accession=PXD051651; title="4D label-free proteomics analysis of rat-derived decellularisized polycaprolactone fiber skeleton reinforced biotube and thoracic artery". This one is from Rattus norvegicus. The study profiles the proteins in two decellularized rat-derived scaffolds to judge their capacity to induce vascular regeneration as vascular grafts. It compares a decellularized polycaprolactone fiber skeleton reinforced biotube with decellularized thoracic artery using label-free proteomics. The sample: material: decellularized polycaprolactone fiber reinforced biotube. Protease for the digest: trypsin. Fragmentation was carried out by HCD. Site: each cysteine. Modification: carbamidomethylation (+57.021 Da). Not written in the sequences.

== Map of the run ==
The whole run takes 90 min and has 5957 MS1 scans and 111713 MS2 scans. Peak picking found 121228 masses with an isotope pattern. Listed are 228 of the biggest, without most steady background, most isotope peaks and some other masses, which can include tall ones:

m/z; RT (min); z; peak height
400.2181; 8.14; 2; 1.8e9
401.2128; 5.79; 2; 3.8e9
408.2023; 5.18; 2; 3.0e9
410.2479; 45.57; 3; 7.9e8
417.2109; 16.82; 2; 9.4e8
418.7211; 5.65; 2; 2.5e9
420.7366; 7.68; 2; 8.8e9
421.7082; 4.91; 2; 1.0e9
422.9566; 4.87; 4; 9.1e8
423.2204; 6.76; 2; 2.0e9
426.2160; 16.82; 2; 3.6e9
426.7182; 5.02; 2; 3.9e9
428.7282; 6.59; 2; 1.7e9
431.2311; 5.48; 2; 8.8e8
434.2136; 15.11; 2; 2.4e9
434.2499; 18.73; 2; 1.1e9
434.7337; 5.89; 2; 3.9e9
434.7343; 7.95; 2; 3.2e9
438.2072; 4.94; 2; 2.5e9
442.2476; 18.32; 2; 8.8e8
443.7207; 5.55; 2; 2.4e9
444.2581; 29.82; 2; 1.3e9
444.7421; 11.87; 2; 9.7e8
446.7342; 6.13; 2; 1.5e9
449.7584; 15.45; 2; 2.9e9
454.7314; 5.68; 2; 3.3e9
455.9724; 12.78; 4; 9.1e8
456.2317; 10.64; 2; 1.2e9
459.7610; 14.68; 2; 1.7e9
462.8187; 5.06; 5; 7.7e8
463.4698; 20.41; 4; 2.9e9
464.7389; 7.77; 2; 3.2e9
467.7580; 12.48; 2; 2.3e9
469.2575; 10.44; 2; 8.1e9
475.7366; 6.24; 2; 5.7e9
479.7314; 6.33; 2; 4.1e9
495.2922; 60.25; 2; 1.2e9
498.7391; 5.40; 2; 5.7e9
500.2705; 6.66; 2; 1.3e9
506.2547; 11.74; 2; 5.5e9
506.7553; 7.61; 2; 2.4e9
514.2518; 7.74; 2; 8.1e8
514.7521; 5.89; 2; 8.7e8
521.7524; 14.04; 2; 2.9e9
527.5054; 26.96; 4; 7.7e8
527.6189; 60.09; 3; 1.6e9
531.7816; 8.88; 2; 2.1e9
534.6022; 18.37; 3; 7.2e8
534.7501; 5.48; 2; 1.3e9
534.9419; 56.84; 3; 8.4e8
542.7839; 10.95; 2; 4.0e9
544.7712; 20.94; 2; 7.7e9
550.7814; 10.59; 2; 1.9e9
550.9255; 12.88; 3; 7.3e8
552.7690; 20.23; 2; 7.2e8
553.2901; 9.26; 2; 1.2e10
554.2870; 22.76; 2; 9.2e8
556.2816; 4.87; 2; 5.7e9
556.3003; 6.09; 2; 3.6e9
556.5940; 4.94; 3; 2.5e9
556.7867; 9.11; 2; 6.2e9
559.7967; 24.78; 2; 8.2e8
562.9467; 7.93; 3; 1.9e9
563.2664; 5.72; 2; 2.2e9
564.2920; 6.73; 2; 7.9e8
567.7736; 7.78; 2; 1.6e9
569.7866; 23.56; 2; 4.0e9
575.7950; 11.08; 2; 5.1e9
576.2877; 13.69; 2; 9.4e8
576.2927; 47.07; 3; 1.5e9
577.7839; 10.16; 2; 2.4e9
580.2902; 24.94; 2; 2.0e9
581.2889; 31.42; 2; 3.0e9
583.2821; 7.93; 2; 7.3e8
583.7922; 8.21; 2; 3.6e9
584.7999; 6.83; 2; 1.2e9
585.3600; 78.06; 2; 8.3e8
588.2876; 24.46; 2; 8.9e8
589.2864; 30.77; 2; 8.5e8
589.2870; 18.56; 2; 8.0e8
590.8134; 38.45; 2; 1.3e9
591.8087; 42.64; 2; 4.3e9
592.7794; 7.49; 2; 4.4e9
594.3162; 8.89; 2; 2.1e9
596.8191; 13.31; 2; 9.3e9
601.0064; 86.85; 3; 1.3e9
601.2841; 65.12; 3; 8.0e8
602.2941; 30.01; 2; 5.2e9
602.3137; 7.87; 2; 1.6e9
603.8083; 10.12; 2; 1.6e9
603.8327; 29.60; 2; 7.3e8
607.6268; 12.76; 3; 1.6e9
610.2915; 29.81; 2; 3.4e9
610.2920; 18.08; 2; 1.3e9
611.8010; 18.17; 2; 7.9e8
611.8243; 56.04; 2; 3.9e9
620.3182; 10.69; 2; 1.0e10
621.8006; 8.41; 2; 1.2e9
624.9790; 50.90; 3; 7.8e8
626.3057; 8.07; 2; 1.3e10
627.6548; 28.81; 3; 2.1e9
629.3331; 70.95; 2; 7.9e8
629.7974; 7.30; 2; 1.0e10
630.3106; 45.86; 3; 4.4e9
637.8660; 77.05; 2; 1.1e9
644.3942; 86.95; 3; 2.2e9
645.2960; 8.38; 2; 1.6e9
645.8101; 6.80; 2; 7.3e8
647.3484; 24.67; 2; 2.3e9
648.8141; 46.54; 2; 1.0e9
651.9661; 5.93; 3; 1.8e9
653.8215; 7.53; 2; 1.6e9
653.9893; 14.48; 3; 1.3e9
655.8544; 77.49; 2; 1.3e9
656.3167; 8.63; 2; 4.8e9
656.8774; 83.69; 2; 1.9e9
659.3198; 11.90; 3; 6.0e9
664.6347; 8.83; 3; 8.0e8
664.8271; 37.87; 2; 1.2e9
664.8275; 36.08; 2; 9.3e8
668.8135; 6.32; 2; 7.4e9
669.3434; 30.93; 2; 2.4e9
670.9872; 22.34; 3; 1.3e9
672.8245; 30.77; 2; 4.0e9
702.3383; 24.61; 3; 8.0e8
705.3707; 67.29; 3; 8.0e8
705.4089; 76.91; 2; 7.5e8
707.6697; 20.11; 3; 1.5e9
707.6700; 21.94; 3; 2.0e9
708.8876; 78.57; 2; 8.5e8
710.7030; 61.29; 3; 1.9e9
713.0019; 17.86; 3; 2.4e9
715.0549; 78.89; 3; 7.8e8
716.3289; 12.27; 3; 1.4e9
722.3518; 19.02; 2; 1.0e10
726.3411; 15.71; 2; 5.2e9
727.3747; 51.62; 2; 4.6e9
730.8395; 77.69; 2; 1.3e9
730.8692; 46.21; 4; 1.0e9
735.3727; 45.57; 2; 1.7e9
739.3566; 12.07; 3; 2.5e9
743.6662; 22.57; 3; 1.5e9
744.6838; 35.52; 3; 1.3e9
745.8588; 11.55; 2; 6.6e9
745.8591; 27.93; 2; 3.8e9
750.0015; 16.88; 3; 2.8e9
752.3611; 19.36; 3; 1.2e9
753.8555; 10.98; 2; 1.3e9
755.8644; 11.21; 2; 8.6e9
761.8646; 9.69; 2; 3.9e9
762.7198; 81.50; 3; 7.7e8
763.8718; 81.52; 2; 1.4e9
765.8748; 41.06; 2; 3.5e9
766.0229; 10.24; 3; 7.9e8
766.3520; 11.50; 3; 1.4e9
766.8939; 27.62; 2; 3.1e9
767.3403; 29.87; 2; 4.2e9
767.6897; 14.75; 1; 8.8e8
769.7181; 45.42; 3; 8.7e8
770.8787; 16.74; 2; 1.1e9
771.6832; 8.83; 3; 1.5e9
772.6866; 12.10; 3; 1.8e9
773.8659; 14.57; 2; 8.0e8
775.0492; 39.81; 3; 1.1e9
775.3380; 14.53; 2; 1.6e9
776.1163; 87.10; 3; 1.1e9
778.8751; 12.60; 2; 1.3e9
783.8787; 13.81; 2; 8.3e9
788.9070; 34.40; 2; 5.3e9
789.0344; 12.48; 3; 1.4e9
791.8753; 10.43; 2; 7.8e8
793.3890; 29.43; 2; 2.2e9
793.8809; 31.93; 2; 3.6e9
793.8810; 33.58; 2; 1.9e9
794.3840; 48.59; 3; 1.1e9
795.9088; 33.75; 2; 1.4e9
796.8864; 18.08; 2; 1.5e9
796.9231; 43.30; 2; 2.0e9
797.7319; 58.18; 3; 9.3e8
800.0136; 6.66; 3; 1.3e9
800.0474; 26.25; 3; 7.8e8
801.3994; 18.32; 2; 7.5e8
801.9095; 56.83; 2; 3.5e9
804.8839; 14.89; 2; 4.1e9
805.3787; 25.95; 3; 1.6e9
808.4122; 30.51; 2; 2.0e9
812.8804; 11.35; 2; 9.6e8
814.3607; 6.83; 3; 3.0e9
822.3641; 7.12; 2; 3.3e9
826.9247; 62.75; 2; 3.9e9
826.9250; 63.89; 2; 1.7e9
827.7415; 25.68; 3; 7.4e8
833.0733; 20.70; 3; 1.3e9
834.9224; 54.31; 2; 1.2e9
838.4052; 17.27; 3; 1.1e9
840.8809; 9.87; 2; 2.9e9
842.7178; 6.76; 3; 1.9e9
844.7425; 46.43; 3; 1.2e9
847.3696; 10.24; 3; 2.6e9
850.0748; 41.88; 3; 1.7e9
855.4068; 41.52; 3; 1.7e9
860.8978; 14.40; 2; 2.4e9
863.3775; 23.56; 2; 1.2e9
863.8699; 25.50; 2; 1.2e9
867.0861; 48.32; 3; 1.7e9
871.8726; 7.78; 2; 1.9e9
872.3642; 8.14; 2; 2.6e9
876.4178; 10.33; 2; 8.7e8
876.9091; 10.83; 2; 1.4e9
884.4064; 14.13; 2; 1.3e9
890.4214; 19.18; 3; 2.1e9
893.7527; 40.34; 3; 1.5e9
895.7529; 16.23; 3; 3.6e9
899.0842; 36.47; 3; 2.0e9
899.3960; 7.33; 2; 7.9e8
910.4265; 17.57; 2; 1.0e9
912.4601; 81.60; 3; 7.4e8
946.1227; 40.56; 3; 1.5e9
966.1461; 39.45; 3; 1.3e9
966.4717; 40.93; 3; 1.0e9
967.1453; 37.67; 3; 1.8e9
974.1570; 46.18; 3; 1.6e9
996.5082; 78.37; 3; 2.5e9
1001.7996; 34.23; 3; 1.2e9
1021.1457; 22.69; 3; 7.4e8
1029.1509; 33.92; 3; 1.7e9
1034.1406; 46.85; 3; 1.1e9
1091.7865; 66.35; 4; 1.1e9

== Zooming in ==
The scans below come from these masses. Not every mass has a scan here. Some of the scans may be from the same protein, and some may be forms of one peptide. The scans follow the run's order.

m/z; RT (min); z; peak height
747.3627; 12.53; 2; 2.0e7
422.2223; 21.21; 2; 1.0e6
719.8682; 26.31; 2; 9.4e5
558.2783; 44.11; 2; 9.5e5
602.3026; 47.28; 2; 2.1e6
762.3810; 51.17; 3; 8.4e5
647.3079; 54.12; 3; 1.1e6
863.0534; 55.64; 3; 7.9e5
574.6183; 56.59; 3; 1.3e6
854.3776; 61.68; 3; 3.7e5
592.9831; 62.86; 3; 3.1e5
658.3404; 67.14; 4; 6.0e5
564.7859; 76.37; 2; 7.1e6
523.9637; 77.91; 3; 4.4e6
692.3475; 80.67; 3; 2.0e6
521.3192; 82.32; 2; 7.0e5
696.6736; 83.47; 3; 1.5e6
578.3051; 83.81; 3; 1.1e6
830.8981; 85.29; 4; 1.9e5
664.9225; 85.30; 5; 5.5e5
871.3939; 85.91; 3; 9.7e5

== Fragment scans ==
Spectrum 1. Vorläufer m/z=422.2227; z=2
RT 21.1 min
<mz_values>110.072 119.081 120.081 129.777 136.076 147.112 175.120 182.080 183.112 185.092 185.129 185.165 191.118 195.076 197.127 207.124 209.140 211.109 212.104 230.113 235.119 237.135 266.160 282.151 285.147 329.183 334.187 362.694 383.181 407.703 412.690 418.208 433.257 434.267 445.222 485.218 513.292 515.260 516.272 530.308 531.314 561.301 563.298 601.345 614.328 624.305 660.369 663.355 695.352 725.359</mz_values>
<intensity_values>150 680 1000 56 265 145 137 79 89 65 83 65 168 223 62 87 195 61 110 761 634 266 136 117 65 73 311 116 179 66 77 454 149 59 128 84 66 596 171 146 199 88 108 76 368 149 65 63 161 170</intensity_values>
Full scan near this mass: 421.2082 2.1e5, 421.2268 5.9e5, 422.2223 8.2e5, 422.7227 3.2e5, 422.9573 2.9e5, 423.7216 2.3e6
What each peak is:
182.080 → y1 +Y
418.208 → y3 +HV
515.260 → y4 +P
614.328 → y5 +V
230.113 → b2 +TQ
329.183 → b3 +V
563.298 → b5 +PH
282.151 → b5++
725.359 → y6-NH3
212.104 → b2-H2O
334.187 → int VPH
433.257 → int VPHV
110.072 → imm H
136.076 → imm Y
Suggested sequence: TQVPHVY (secure)

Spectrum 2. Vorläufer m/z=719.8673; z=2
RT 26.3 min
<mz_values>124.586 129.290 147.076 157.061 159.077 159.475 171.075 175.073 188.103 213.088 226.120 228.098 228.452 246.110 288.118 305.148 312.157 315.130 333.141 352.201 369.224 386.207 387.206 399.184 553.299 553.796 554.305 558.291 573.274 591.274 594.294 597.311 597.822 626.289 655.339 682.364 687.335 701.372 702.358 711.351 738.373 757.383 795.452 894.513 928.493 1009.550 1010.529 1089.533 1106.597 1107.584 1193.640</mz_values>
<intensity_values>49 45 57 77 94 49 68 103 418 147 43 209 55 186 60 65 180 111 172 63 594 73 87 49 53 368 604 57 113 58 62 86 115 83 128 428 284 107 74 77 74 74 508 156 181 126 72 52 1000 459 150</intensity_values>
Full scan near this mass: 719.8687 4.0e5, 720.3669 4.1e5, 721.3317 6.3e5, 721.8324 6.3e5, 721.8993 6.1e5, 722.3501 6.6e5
What each peak is:
369.224 → y3 +PPR
554.305 → y5 +GQ
682.364 → y6 +Q
795.452 → y7 +L
894.513 → y8 +V
1009.550 → y9 +D
1106.597 → y10 +P
553.796 → y10++
1193.640 → y11 +S
597.311 → y11++
175.073 → b2 +SS
246.110 → b3 +A
333.141 → b4 +S
757.383 → b8
352.201 → y3-NH3
157.061 → b2-H2O
228.098 → b3-H2O
315.130 → b4-H2O
626.289 → b7-H2O
147.076 → a2
305.148 → a4
711.351 → prec-NH3++
159.077 → int SA
213.088 → int PD
226.120 → int QP
312.157 → int PDV
553.299 → int PDVLQ
Suggested sequence: SSASPDVLQGQPPR (secure)

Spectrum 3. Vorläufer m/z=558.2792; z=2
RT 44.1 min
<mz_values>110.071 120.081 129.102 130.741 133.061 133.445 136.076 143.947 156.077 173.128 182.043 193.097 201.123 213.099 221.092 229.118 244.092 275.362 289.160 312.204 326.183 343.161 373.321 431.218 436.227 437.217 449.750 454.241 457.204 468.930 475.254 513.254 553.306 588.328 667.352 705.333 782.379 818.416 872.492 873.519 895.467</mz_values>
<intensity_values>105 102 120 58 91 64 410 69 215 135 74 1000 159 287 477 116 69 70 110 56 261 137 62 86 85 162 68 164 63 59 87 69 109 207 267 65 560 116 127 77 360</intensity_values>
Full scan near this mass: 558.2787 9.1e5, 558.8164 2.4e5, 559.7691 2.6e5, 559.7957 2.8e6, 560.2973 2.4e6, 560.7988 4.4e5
What each peak is:
156.077 → y1 +H
213.099 → y2 +G
326.183 → y3 +L
454.241 → y4 +Q
553.306 → y5 +V
667.352 → y6 +N
782.379 → y7 +D
895.467 → y8 +L
221.092 → b2 +GY
436.227 → y4-H2O
437.217 → y4-NH3
193.097 → a2
201.123 → int LD-CO
229.118 → int LD
343.161 → int LDN
457.204 → int DNVQ
110.071 → imm H
136.076 → imm Y
Suggested sequence: GYLDNVQLGH (secure)

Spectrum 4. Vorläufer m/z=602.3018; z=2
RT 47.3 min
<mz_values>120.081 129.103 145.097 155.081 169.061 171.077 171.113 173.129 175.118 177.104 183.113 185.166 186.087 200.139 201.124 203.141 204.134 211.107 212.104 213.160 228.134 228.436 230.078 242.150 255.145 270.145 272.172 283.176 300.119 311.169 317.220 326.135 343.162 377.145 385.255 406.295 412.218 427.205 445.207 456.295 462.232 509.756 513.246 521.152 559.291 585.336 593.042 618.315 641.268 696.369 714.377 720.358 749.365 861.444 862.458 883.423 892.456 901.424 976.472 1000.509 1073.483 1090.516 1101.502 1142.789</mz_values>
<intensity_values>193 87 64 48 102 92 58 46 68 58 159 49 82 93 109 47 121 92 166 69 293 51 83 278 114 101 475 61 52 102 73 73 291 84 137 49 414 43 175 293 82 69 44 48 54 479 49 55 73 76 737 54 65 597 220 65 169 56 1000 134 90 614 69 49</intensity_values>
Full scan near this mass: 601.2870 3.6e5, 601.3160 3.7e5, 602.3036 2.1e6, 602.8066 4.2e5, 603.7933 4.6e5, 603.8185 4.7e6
What each peak is:
175.118 → y1 +R
272.172 → y2 +P
385.255 → y3 +I
456.295 → y4 +A
585.336 → y5 +E
714.377 → y6 +E
861.444 → y7 +F
976.472 → y8 +D
1090.516 → y9 +N
228.134 → b2 +IN
343.162 → b3 +D
255.145 → y2-NH3
696.369 → y6-H2O
1073.483 → y9-NH3
211.107 → b2-NH3
326.135 → b3-NH3
200.139 → a2
230.078 → int ND
377.145 → int NDF
120.081 → imm F
Suggested sequence: INDFEEAIPR (secure)

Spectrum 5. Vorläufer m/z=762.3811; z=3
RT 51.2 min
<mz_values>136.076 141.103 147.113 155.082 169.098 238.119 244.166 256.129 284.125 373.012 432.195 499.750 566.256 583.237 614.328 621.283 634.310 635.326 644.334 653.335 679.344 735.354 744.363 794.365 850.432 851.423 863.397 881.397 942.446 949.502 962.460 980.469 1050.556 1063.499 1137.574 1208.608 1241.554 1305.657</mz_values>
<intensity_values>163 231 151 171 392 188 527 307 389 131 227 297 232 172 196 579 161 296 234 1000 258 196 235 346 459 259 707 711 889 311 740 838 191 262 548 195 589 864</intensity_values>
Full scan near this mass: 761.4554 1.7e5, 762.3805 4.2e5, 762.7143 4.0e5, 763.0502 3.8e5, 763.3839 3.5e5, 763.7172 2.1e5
What each peak is:
147.113 → y1 +K
244.166 → y2 +P
850.432 → y7
949.502 → y8 +V
1050.556 → y9 +T
1137.574 → y10 +S
1208.608 → y11 +A
1305.657 → y12 +P
653.335 → y12++
566.256 → b5
679.344 → b6 +L
794.365 → b7 +D
881.397 → b8 +S
980.469 → b9 +V
644.334 → y12-H2O++
851.423 → y16-H2O++
863.397 → b8-H2O
432.195 → b8-H2O++
962.460 → b9-H2O
141.103 → int PA-CO
169.098 → int PA
238.119 → int PAS-H2O
256.129 → int PAS
136.076 → imm Y
Suggested sequence: LHDAELDSVPASTVNTEVYPK (secure)

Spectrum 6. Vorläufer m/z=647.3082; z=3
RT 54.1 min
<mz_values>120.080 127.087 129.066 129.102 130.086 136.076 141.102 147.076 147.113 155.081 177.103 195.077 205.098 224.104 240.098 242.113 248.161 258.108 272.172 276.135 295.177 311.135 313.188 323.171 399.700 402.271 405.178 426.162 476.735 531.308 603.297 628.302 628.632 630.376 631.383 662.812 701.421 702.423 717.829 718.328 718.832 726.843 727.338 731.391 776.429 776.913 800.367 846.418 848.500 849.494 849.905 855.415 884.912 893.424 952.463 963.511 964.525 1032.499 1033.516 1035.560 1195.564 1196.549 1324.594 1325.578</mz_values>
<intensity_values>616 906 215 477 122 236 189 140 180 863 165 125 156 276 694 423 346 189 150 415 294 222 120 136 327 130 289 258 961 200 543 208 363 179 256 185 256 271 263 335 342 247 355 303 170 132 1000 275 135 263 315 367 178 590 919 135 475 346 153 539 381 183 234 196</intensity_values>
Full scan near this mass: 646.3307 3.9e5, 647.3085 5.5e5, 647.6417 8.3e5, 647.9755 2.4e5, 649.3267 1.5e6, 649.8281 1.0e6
What each peak is:
147.113 → y1 +K
248.161 → y2 +T
603.297 → y5 +PEE
731.391 → y6 +K
846.418 → y7 +D
1032.499 → y8 +W
1195.564 → y9 +Y
1324.594 → y10 +E
662.812 → y10++
726.843 → y11++ +Q
800.367 → y12++ +F
849.905 → y13++ +V
893.424 → y14++ +S
628.302 → y15+++ +P
155.081 → b2 +GP
242.113 → b3 +S
717.829 → b12++
129.102 → y1-H2O
130.086 → y1-NH3
718.328 → y11-NH3++
884.912 → y14-NH3++
224.104 → b3-H2O
323.171 → b4-H2O
727.338 → b7-H2O
127.087 → a2
240.098 → int QE-H2O
258.108 → int QE
276.135 → int FQ
405.178 → int FQE
120.080 → imm F
136.076 → imm Y
628.632 → y15+++ isotope
718.832 → y11-NH3++ isotope
Suggested sequence: GPSVFQEYWDKPEETK (secure)

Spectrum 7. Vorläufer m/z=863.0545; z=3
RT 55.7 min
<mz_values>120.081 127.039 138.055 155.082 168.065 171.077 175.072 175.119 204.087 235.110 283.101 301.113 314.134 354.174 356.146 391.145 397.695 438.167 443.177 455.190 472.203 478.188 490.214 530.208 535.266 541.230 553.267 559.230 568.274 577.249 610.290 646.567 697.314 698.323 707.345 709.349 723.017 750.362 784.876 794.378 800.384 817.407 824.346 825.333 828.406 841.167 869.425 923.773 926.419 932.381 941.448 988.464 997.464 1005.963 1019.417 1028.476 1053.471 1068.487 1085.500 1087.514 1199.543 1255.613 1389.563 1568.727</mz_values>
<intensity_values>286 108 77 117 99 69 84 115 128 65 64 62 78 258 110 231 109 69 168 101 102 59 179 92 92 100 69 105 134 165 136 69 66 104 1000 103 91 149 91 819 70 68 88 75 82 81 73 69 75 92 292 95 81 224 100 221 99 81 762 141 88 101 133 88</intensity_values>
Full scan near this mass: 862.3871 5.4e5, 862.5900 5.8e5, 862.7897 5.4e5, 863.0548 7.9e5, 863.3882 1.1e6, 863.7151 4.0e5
What each peak is:
175.119 → y1 +R
553.267 → y4 +SYQ
610.290 → y5 +G
707.345 → y6 +P
354.174 → y6++
794.378 → y7 +S
397.695 → y7++
941.448 → y8 +F
1028.476 → y9 +S
1085.500 → y10 +G
1255.613 → y12 +GL
1568.727 → y15 +PSE
784.876 → y15++
1005.963 → y19++
175.072 → b2 +SS
391.145 → b4 +TD
490.214 → b5 +V
577.249 → b6 +S
932.381 → b9 +PEE
1019.417 → b10 +S
1389.563 → b14
535.266 → y4-H2O
1068.487 → y10-NH3
472.203 → b5-H2O
559.230 → b6-H2O
155.082 → int PG
314.134 → int SPE
356.146 → int PEE
443.177 → int SPEE
120.081 → imm F
Suggested sequence: SSTDVSPEESPSEGLGSFSPGSYQR (secure)

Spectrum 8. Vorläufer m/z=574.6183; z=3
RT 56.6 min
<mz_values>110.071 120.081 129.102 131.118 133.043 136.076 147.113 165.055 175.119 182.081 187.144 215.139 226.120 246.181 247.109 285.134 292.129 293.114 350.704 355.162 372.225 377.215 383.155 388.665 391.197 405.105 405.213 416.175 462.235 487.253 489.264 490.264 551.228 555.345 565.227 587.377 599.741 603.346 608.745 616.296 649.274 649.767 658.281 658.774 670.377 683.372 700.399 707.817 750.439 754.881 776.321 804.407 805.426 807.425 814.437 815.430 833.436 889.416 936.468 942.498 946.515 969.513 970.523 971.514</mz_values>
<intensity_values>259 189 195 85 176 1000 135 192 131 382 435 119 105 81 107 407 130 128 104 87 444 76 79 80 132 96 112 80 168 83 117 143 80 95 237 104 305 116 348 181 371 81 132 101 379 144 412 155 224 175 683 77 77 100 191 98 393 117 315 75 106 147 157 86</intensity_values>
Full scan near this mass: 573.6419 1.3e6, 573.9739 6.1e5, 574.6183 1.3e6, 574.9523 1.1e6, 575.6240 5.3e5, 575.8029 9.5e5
What each peak is:
147.113 → y1 +K
372.225 → y3 +PQ
487.253 → y4 +D
616.296 → y5 +E
776.321 → y6 +C
388.665 → y6++
889.416 → y7 +L
555.345 → b5
670.377 → b6 +D
833.436 → b7 +Y
946.515 → b8 +L
129.102 → y1-H2O
815.430 → b7-H2O
405.105 → int CED
133.043 → imm C(cam)
136.076 → imm Y
Suggested sequence: KLELADYLCEDPQK (secure)

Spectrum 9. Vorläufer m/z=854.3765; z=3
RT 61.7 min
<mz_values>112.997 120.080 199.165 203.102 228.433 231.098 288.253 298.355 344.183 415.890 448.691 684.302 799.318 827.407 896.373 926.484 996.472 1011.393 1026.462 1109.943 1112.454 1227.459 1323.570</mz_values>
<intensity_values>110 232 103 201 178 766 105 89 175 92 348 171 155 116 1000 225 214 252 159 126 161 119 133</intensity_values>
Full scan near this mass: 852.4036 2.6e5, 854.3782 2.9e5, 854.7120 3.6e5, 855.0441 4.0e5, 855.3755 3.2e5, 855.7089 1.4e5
What each peak is:
684.302 → y5
799.318 → y6 +D
896.373 → y7 +P
448.691 → y7++
1011.393 → y8 +D
1112.454 → y9 +T
1227.459 → y10 +D
231.098 → b2 +TE
344.183 → b3 +L
827.407 → b7
926.484 → b8 +V
203.102 → a2
120.080 → imm F
Suggested sequence: TELPEKEVFSSSDTDPDMAFCR (probable)

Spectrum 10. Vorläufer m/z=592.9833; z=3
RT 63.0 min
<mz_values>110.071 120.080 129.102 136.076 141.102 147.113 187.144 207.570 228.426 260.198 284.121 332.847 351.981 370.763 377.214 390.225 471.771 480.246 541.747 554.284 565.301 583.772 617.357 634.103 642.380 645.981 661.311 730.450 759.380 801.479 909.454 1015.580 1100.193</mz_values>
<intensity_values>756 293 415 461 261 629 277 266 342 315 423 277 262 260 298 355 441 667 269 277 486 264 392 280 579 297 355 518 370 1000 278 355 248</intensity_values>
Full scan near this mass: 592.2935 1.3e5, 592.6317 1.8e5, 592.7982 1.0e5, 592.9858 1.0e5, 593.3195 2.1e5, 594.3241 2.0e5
What each peak is: -
Suggested sequence: no reliable match

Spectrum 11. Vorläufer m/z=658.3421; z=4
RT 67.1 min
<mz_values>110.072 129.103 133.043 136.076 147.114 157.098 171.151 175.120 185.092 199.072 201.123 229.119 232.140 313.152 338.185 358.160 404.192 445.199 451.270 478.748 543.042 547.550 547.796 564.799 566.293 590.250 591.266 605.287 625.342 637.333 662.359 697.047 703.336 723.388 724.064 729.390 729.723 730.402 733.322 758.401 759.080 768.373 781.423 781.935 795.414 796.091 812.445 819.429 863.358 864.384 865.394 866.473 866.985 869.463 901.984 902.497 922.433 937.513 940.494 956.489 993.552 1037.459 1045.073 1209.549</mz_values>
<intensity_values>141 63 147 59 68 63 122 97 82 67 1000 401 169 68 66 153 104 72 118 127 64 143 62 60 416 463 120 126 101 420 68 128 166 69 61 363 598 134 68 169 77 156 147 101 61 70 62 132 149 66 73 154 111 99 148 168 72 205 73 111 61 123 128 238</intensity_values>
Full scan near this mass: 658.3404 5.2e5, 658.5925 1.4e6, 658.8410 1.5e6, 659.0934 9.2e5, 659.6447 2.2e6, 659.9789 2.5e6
What each peak is:
147.114 → y1 +K
819.429 → y8
956.489 → y9 +H
478.748 → y9++
781.423 → y14++
866.473 → y16++ +GI
901.984 → y17++ +A
937.513 → y18++ +A
625.342 → y18+++
1045.073 → y20++ +SQ
697.047 → y20+++
729.390 → y21+++ +P
758.401 → y22+++ +S
229.119 → b2 +DL
358.160 → b3 +E
445.199 → b4 +S
129.103 → y1-H2O
201.123 → a2
313.152 → int PSQ
338.185 → int IHS
451.270 → int IIHS
110.072 → imm H
729.723 → y21+++ isotope
Suggested sequence: DLESPSQAAGIHLEIIHSEASANLK (probable)

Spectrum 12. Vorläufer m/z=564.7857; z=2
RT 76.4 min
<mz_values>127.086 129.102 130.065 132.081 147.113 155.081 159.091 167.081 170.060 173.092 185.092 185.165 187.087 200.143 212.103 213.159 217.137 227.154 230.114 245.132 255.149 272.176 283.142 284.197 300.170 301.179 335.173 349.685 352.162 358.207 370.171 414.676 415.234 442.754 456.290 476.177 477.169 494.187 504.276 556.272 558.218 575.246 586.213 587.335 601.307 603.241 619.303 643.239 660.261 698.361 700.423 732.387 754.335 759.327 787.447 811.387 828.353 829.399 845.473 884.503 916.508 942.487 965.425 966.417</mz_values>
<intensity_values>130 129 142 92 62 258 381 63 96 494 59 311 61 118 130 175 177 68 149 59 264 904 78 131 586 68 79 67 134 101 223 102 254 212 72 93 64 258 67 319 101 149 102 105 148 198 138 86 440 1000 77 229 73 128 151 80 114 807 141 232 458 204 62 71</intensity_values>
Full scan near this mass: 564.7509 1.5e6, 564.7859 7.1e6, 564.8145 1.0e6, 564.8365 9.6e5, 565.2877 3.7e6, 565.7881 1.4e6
What each peak is:
147.113 → y1 +K
358.207 → y3 +PN
415.234 → y4 +G
601.307 → y5 +W
698.361 → y6 +P
349.685 → y6++
829.399 → y7 +M
942.487 → y8 +L
300.170 → b2 +WL
129.102 → y1-H2O
965.425 → b8-NH3
272.176 → a2
556.272 → prec-NH3++
159.091 → imm W
Suggested sequence: WLMPWGPNK (secure)

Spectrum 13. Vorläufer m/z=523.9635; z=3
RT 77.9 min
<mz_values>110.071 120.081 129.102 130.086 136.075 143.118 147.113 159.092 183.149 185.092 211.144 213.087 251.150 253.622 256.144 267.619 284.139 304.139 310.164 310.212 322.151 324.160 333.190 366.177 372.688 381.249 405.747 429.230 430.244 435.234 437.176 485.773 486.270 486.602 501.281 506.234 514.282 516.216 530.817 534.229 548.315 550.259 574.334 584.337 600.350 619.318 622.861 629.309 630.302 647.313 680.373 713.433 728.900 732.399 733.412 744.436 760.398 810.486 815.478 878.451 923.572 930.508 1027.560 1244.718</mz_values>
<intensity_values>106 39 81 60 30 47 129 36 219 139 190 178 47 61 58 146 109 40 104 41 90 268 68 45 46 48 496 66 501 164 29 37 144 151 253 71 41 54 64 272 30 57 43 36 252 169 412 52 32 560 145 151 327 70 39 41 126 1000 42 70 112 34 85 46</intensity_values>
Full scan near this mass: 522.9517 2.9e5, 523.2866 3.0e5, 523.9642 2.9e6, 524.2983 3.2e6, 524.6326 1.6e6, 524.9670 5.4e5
What each peak is:
147.113 → y1 +K
333.190 → y2 +W
430.244 → y3 +P
501.281 → y4 +A
600.350 → y5 +V
713.433 → y6 +L
810.486 → y7 +P
405.747 → y7++
923.572 → y8 +L
530.817 → y9++ +H
574.334 → y10++ +S
1244.718 → y11 +P
622.861 → y11++
680.373 → y12++ +D
728.900 → y13++ +P
486.270 → y13+++
211.144 → b2 +IP
647.313 → b6
324.160 → b6++
760.398 → b7 +L
429.230 → b8++ +P
485.773 → b9++ +L
129.102 → y1-H2O
130.086 → y1-NH3
629.309 → b6-H2O
183.149 → a2
619.318 → a6
732.399 → a7
185.092 → int PS
213.087 → int PD
251.150 → int HL
256.144 → int PW-CO
284.139 → int PW
304.139 → int PSH-H2O
310.212 → int PLV
322.151 → int PSH
381.249 → int PLVA
435.234 → int PSHL
437.176 → int DPSH
534.229 → int PDPSH
110.071 → imm H
159.092 → imm W
486.602 → y13+++ isotope
Suggested sequence: IPDPSHLPLVAPWK (secure)

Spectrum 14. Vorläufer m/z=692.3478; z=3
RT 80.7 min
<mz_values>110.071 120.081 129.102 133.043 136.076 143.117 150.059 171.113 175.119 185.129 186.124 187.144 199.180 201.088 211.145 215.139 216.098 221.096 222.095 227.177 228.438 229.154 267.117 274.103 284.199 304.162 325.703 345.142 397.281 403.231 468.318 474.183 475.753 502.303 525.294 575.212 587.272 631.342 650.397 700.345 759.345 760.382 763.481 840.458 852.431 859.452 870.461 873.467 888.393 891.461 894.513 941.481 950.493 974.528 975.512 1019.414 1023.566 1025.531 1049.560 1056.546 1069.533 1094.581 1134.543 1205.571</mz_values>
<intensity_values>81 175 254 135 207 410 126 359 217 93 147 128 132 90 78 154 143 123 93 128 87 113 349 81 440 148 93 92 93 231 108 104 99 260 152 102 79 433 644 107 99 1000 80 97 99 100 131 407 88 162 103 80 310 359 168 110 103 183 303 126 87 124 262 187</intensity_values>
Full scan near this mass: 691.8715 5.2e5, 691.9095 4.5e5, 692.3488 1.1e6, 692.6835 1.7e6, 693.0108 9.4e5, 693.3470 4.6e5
What each peak is:
175.119 → y1 +R
304.162 → y2 +E
403.231 → y3 +V
502.303 → y4 +V
631.342 → y5 +E
760.382 → y6 +E
873.467 → y7 +L
974.528 → y8 +T
1134.543 → y9 +C
1205.571 → y10 +A
171.113 → b2 +AV
284.199 → b3 +L
397.281 → b4 +L
468.318 → b5 +A
870.461 → b9
941.481 → b10 +A
143.117 → a2
185.129 → int LA
187.144 → int TL-CO
199.180 → int LL-CO
201.088 → int AE
215.139 → int TL
227.177 → int LL
274.103 → int ASD
345.142 → int ASDA
133.043 → imm C(cam)
Suggested sequence: AVLLASDAEACTLEEVVER (secure)

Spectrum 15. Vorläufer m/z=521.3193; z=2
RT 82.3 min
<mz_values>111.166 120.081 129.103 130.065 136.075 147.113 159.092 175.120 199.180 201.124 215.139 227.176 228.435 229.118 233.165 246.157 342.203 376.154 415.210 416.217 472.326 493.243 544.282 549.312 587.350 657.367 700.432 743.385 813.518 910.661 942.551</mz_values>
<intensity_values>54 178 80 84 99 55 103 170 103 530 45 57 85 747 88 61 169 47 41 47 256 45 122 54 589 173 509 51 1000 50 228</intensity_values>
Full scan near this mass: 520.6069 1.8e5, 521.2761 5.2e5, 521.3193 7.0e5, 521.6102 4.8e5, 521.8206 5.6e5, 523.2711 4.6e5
What each peak is:
175.120 → y1 +R
246.157 → y2 +A
472.326 → y4 +LL
587.350 → y5 +D
700.432 → y6 +I
813.518 → y7 +L
942.551 → y8 +E
229.118 → b2 +VE
342.203 → b3 +L
201.124 → a2
199.180 → int LI-CO
227.176 → int LI
Suggested sequence: VELIDLLAR (secure)

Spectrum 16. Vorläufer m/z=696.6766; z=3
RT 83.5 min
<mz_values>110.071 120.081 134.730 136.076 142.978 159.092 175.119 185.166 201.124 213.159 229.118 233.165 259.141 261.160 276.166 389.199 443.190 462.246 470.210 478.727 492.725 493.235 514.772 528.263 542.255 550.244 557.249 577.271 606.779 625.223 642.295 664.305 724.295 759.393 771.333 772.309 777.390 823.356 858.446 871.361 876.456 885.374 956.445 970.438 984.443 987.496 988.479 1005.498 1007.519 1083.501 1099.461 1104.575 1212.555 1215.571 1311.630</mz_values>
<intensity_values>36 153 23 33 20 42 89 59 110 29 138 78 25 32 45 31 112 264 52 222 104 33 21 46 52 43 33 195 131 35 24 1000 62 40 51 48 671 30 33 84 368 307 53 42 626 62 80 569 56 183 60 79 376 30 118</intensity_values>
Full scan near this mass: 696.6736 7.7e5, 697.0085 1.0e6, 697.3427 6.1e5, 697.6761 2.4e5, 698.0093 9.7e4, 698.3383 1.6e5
What each peak is:
175.119 → y1 +R
276.166 → y2 +T
462.246 → y3 +W
577.271 → y4 +D
664.305 → y5 +S
777.390 → y6 +L
389.199 → y6++
876.456 → y7 +V
1005.498 → y8 +E
1104.575 → y9 +V
261.160 → b2 +IF
771.333 → b6
885.374 → b7 +N
443.190 → b7++
984.443 → b8 +V
492.725 → b8++
1083.501 → b9 +V
542.255 → b9++
1212.555 → b10 +E
606.779 → b10++
1311.630 → b11 +V
259.141 → y2-NH3
858.446 → y7-H2O
987.496 → y8-H2O
988.479 → y8-NH3
233.165 → a2
956.445 → a8
185.166 → int VL-CO
201.124 → int LS
213.159 → int VL
229.118 → int VE
110.071 → imm H
120.081 → imm F
159.092 → imm W
Suggested sequence: IFEDHENVVEVLSDWTR (probable)

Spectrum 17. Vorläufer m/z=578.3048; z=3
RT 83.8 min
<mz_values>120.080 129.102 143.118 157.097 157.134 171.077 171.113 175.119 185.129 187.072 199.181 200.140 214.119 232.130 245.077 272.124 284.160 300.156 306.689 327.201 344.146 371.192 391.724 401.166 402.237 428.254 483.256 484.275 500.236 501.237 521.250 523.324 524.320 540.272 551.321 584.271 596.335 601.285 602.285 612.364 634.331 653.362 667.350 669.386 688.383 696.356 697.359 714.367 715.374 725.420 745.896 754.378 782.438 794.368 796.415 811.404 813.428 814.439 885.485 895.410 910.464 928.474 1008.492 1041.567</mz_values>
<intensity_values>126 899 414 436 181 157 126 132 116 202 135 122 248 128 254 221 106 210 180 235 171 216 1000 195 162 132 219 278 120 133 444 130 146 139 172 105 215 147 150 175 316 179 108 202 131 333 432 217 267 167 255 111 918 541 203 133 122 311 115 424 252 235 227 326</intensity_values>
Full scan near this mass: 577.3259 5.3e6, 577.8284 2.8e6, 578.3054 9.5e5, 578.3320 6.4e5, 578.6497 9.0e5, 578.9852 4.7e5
What each peak is:
175.119 → y1 +R
521.250 → y4 +SCV
634.331 → y5 +I
794.368 → y6 +C
895.410 → y7 +T
1008.492 → y8 +L
185.129 → b2 +IA
300.156 → b3 +D
371.192 → b4 +A
484.275 → b5 +L
725.420 → b7 +LQ
157.134 → a2
Suggested sequence: IADALLQLTCISCVR (secure)

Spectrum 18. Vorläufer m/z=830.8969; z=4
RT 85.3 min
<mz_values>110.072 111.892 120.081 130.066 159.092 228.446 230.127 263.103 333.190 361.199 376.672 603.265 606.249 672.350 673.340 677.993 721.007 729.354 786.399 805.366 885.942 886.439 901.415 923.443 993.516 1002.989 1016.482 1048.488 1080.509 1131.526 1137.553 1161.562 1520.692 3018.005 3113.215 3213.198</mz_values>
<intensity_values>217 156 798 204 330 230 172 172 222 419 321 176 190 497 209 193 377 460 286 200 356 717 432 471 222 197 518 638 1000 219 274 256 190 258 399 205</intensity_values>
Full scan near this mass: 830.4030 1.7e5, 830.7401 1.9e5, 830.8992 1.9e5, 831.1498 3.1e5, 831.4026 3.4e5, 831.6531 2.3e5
What each peak is:
361.199 → y2 +WR
672.350 → y5 +PVD
786.399 → y6 +N
901.415 → y7 +D
1048.488 → y8 +F
1161.562 → y9 +I
1520.692 → b13
923.443 → b16++ +PDL
1016.482 → b17++ +W
677.993 → b17+++
1080.509 → b18++ +Q
729.354 → y11-H2O++
263.103 → int FD
110.072 → imm H
120.081 → imm F
159.092 → imm W
Suggested sequence: LLSTSHYDTDHLHPDLWQIFDNPVDWR (probable)

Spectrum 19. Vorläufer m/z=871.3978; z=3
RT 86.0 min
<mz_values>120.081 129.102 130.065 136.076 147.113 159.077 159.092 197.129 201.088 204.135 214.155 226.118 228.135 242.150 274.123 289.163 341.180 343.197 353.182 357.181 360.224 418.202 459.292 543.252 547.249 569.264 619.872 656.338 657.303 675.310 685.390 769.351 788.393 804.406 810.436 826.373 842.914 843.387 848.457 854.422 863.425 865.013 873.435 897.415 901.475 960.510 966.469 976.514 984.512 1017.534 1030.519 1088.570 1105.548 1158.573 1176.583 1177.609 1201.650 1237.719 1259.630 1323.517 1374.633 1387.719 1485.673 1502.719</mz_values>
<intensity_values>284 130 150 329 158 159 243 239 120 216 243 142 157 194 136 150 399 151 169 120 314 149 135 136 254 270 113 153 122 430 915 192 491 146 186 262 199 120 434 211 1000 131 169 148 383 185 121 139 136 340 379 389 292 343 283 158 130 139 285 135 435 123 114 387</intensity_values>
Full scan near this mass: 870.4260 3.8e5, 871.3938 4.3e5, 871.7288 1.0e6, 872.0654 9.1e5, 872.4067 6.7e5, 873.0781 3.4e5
What each peak is:
147.113 → y1 +K
204.135 → y2 +G
360.224 → y4 +GV
459.292 → y5 +V
685.390 → y7 +PE
343.197 → y7++
848.457 → y8 +Y
976.514 → y9 +Q
1105.548 → y10 +E
1176.583 → y11 +A
159.077 → b2 +SA
1323.517 → b11
129.102 → y1-H2O
1158.573 → y11-H2O
242.150 → int GLA
120.081 → imm F
136.076 → imm Y
159.092 → imm W
Suggested sequence: SAESFCWPDWGLAEQYPEVGVGK (secure)

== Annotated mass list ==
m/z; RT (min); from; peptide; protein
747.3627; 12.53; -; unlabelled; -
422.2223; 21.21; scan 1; TQVPHVY; Ig gamma-1 chain C region (P20759)
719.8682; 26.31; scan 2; SSASPDVLQGQPPR; Ube2j1
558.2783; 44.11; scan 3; GYLDNVQLGH; Abcd3
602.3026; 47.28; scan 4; INDFEEAIPR; Wls
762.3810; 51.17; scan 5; LHDAELDSVPASTVNTEVYPK; Snap29
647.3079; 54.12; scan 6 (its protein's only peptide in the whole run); GPSVFQEYWDKPEETK; Acsf3 (rests on one peptide)
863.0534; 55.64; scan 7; SSTDVSPEESPSEGLGSFSPGSYQR; Slc36a1
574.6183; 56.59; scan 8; KLELADYLCEDPQK; Inf2
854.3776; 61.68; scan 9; TELPEKEVFSSSDTDPDMAFCR; Plod3
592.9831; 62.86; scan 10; unlabelled; -
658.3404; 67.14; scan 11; DLESPSQAAGIHLEIIHSEASANLK; Inf2
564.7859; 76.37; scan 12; WLMPWGPNK; Wls
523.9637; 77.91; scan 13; IPDPSHLPLVAPWK; Slc36a1
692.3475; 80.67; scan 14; AVLLASDAEACTLEEVVER; Inf2
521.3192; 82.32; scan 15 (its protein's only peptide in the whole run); VELIDLLAR; Fry (rests on one peptide)
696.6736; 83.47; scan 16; IFEDHENVVEVLSDWTR; Apbb1ip
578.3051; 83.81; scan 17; IADALLQLTCISCVR; Inf2
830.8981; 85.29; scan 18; LLSTSHYDTDHLHPDLWQIFDNPVDWR; Plod3
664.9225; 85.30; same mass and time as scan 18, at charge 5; LLSTSHYDTDHLHPDLWQIFDNPVDWR; Plod3
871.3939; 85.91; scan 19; SAESFCWPDWGLAEQYPEVGVGK; Plod3

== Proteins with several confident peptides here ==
- Scans 4 and 12: 2 peptides of Protein wntless homolog (Wls, Q6P689). These scans cover residues 62-70 and 74-83 of its 541 residues.
- Scans 7 and 13: 2 peptides of Proton-coupled amino acid transporter 1 (Slc36a1, Q924A5). These scans cover residues 15-39 and 242-255 of its 475 residues.
- Scans 8, 11, 14 and 17: 4 peptides of Inverted formin 2 (Inf2, A0ABK0LVR6). These scans cover residues 117-131, 347-365, 868-892 and 937-950 of its 1286 residues.
- Scans 9, 18 and 19: 3 peptides of Multifunctional procollagen lysine hydroxylase and glycosyltransferase LH3 (Plod3, Q5U367). These scans cover residues 142-164, 477-498 and 518-544 of its 741 residues.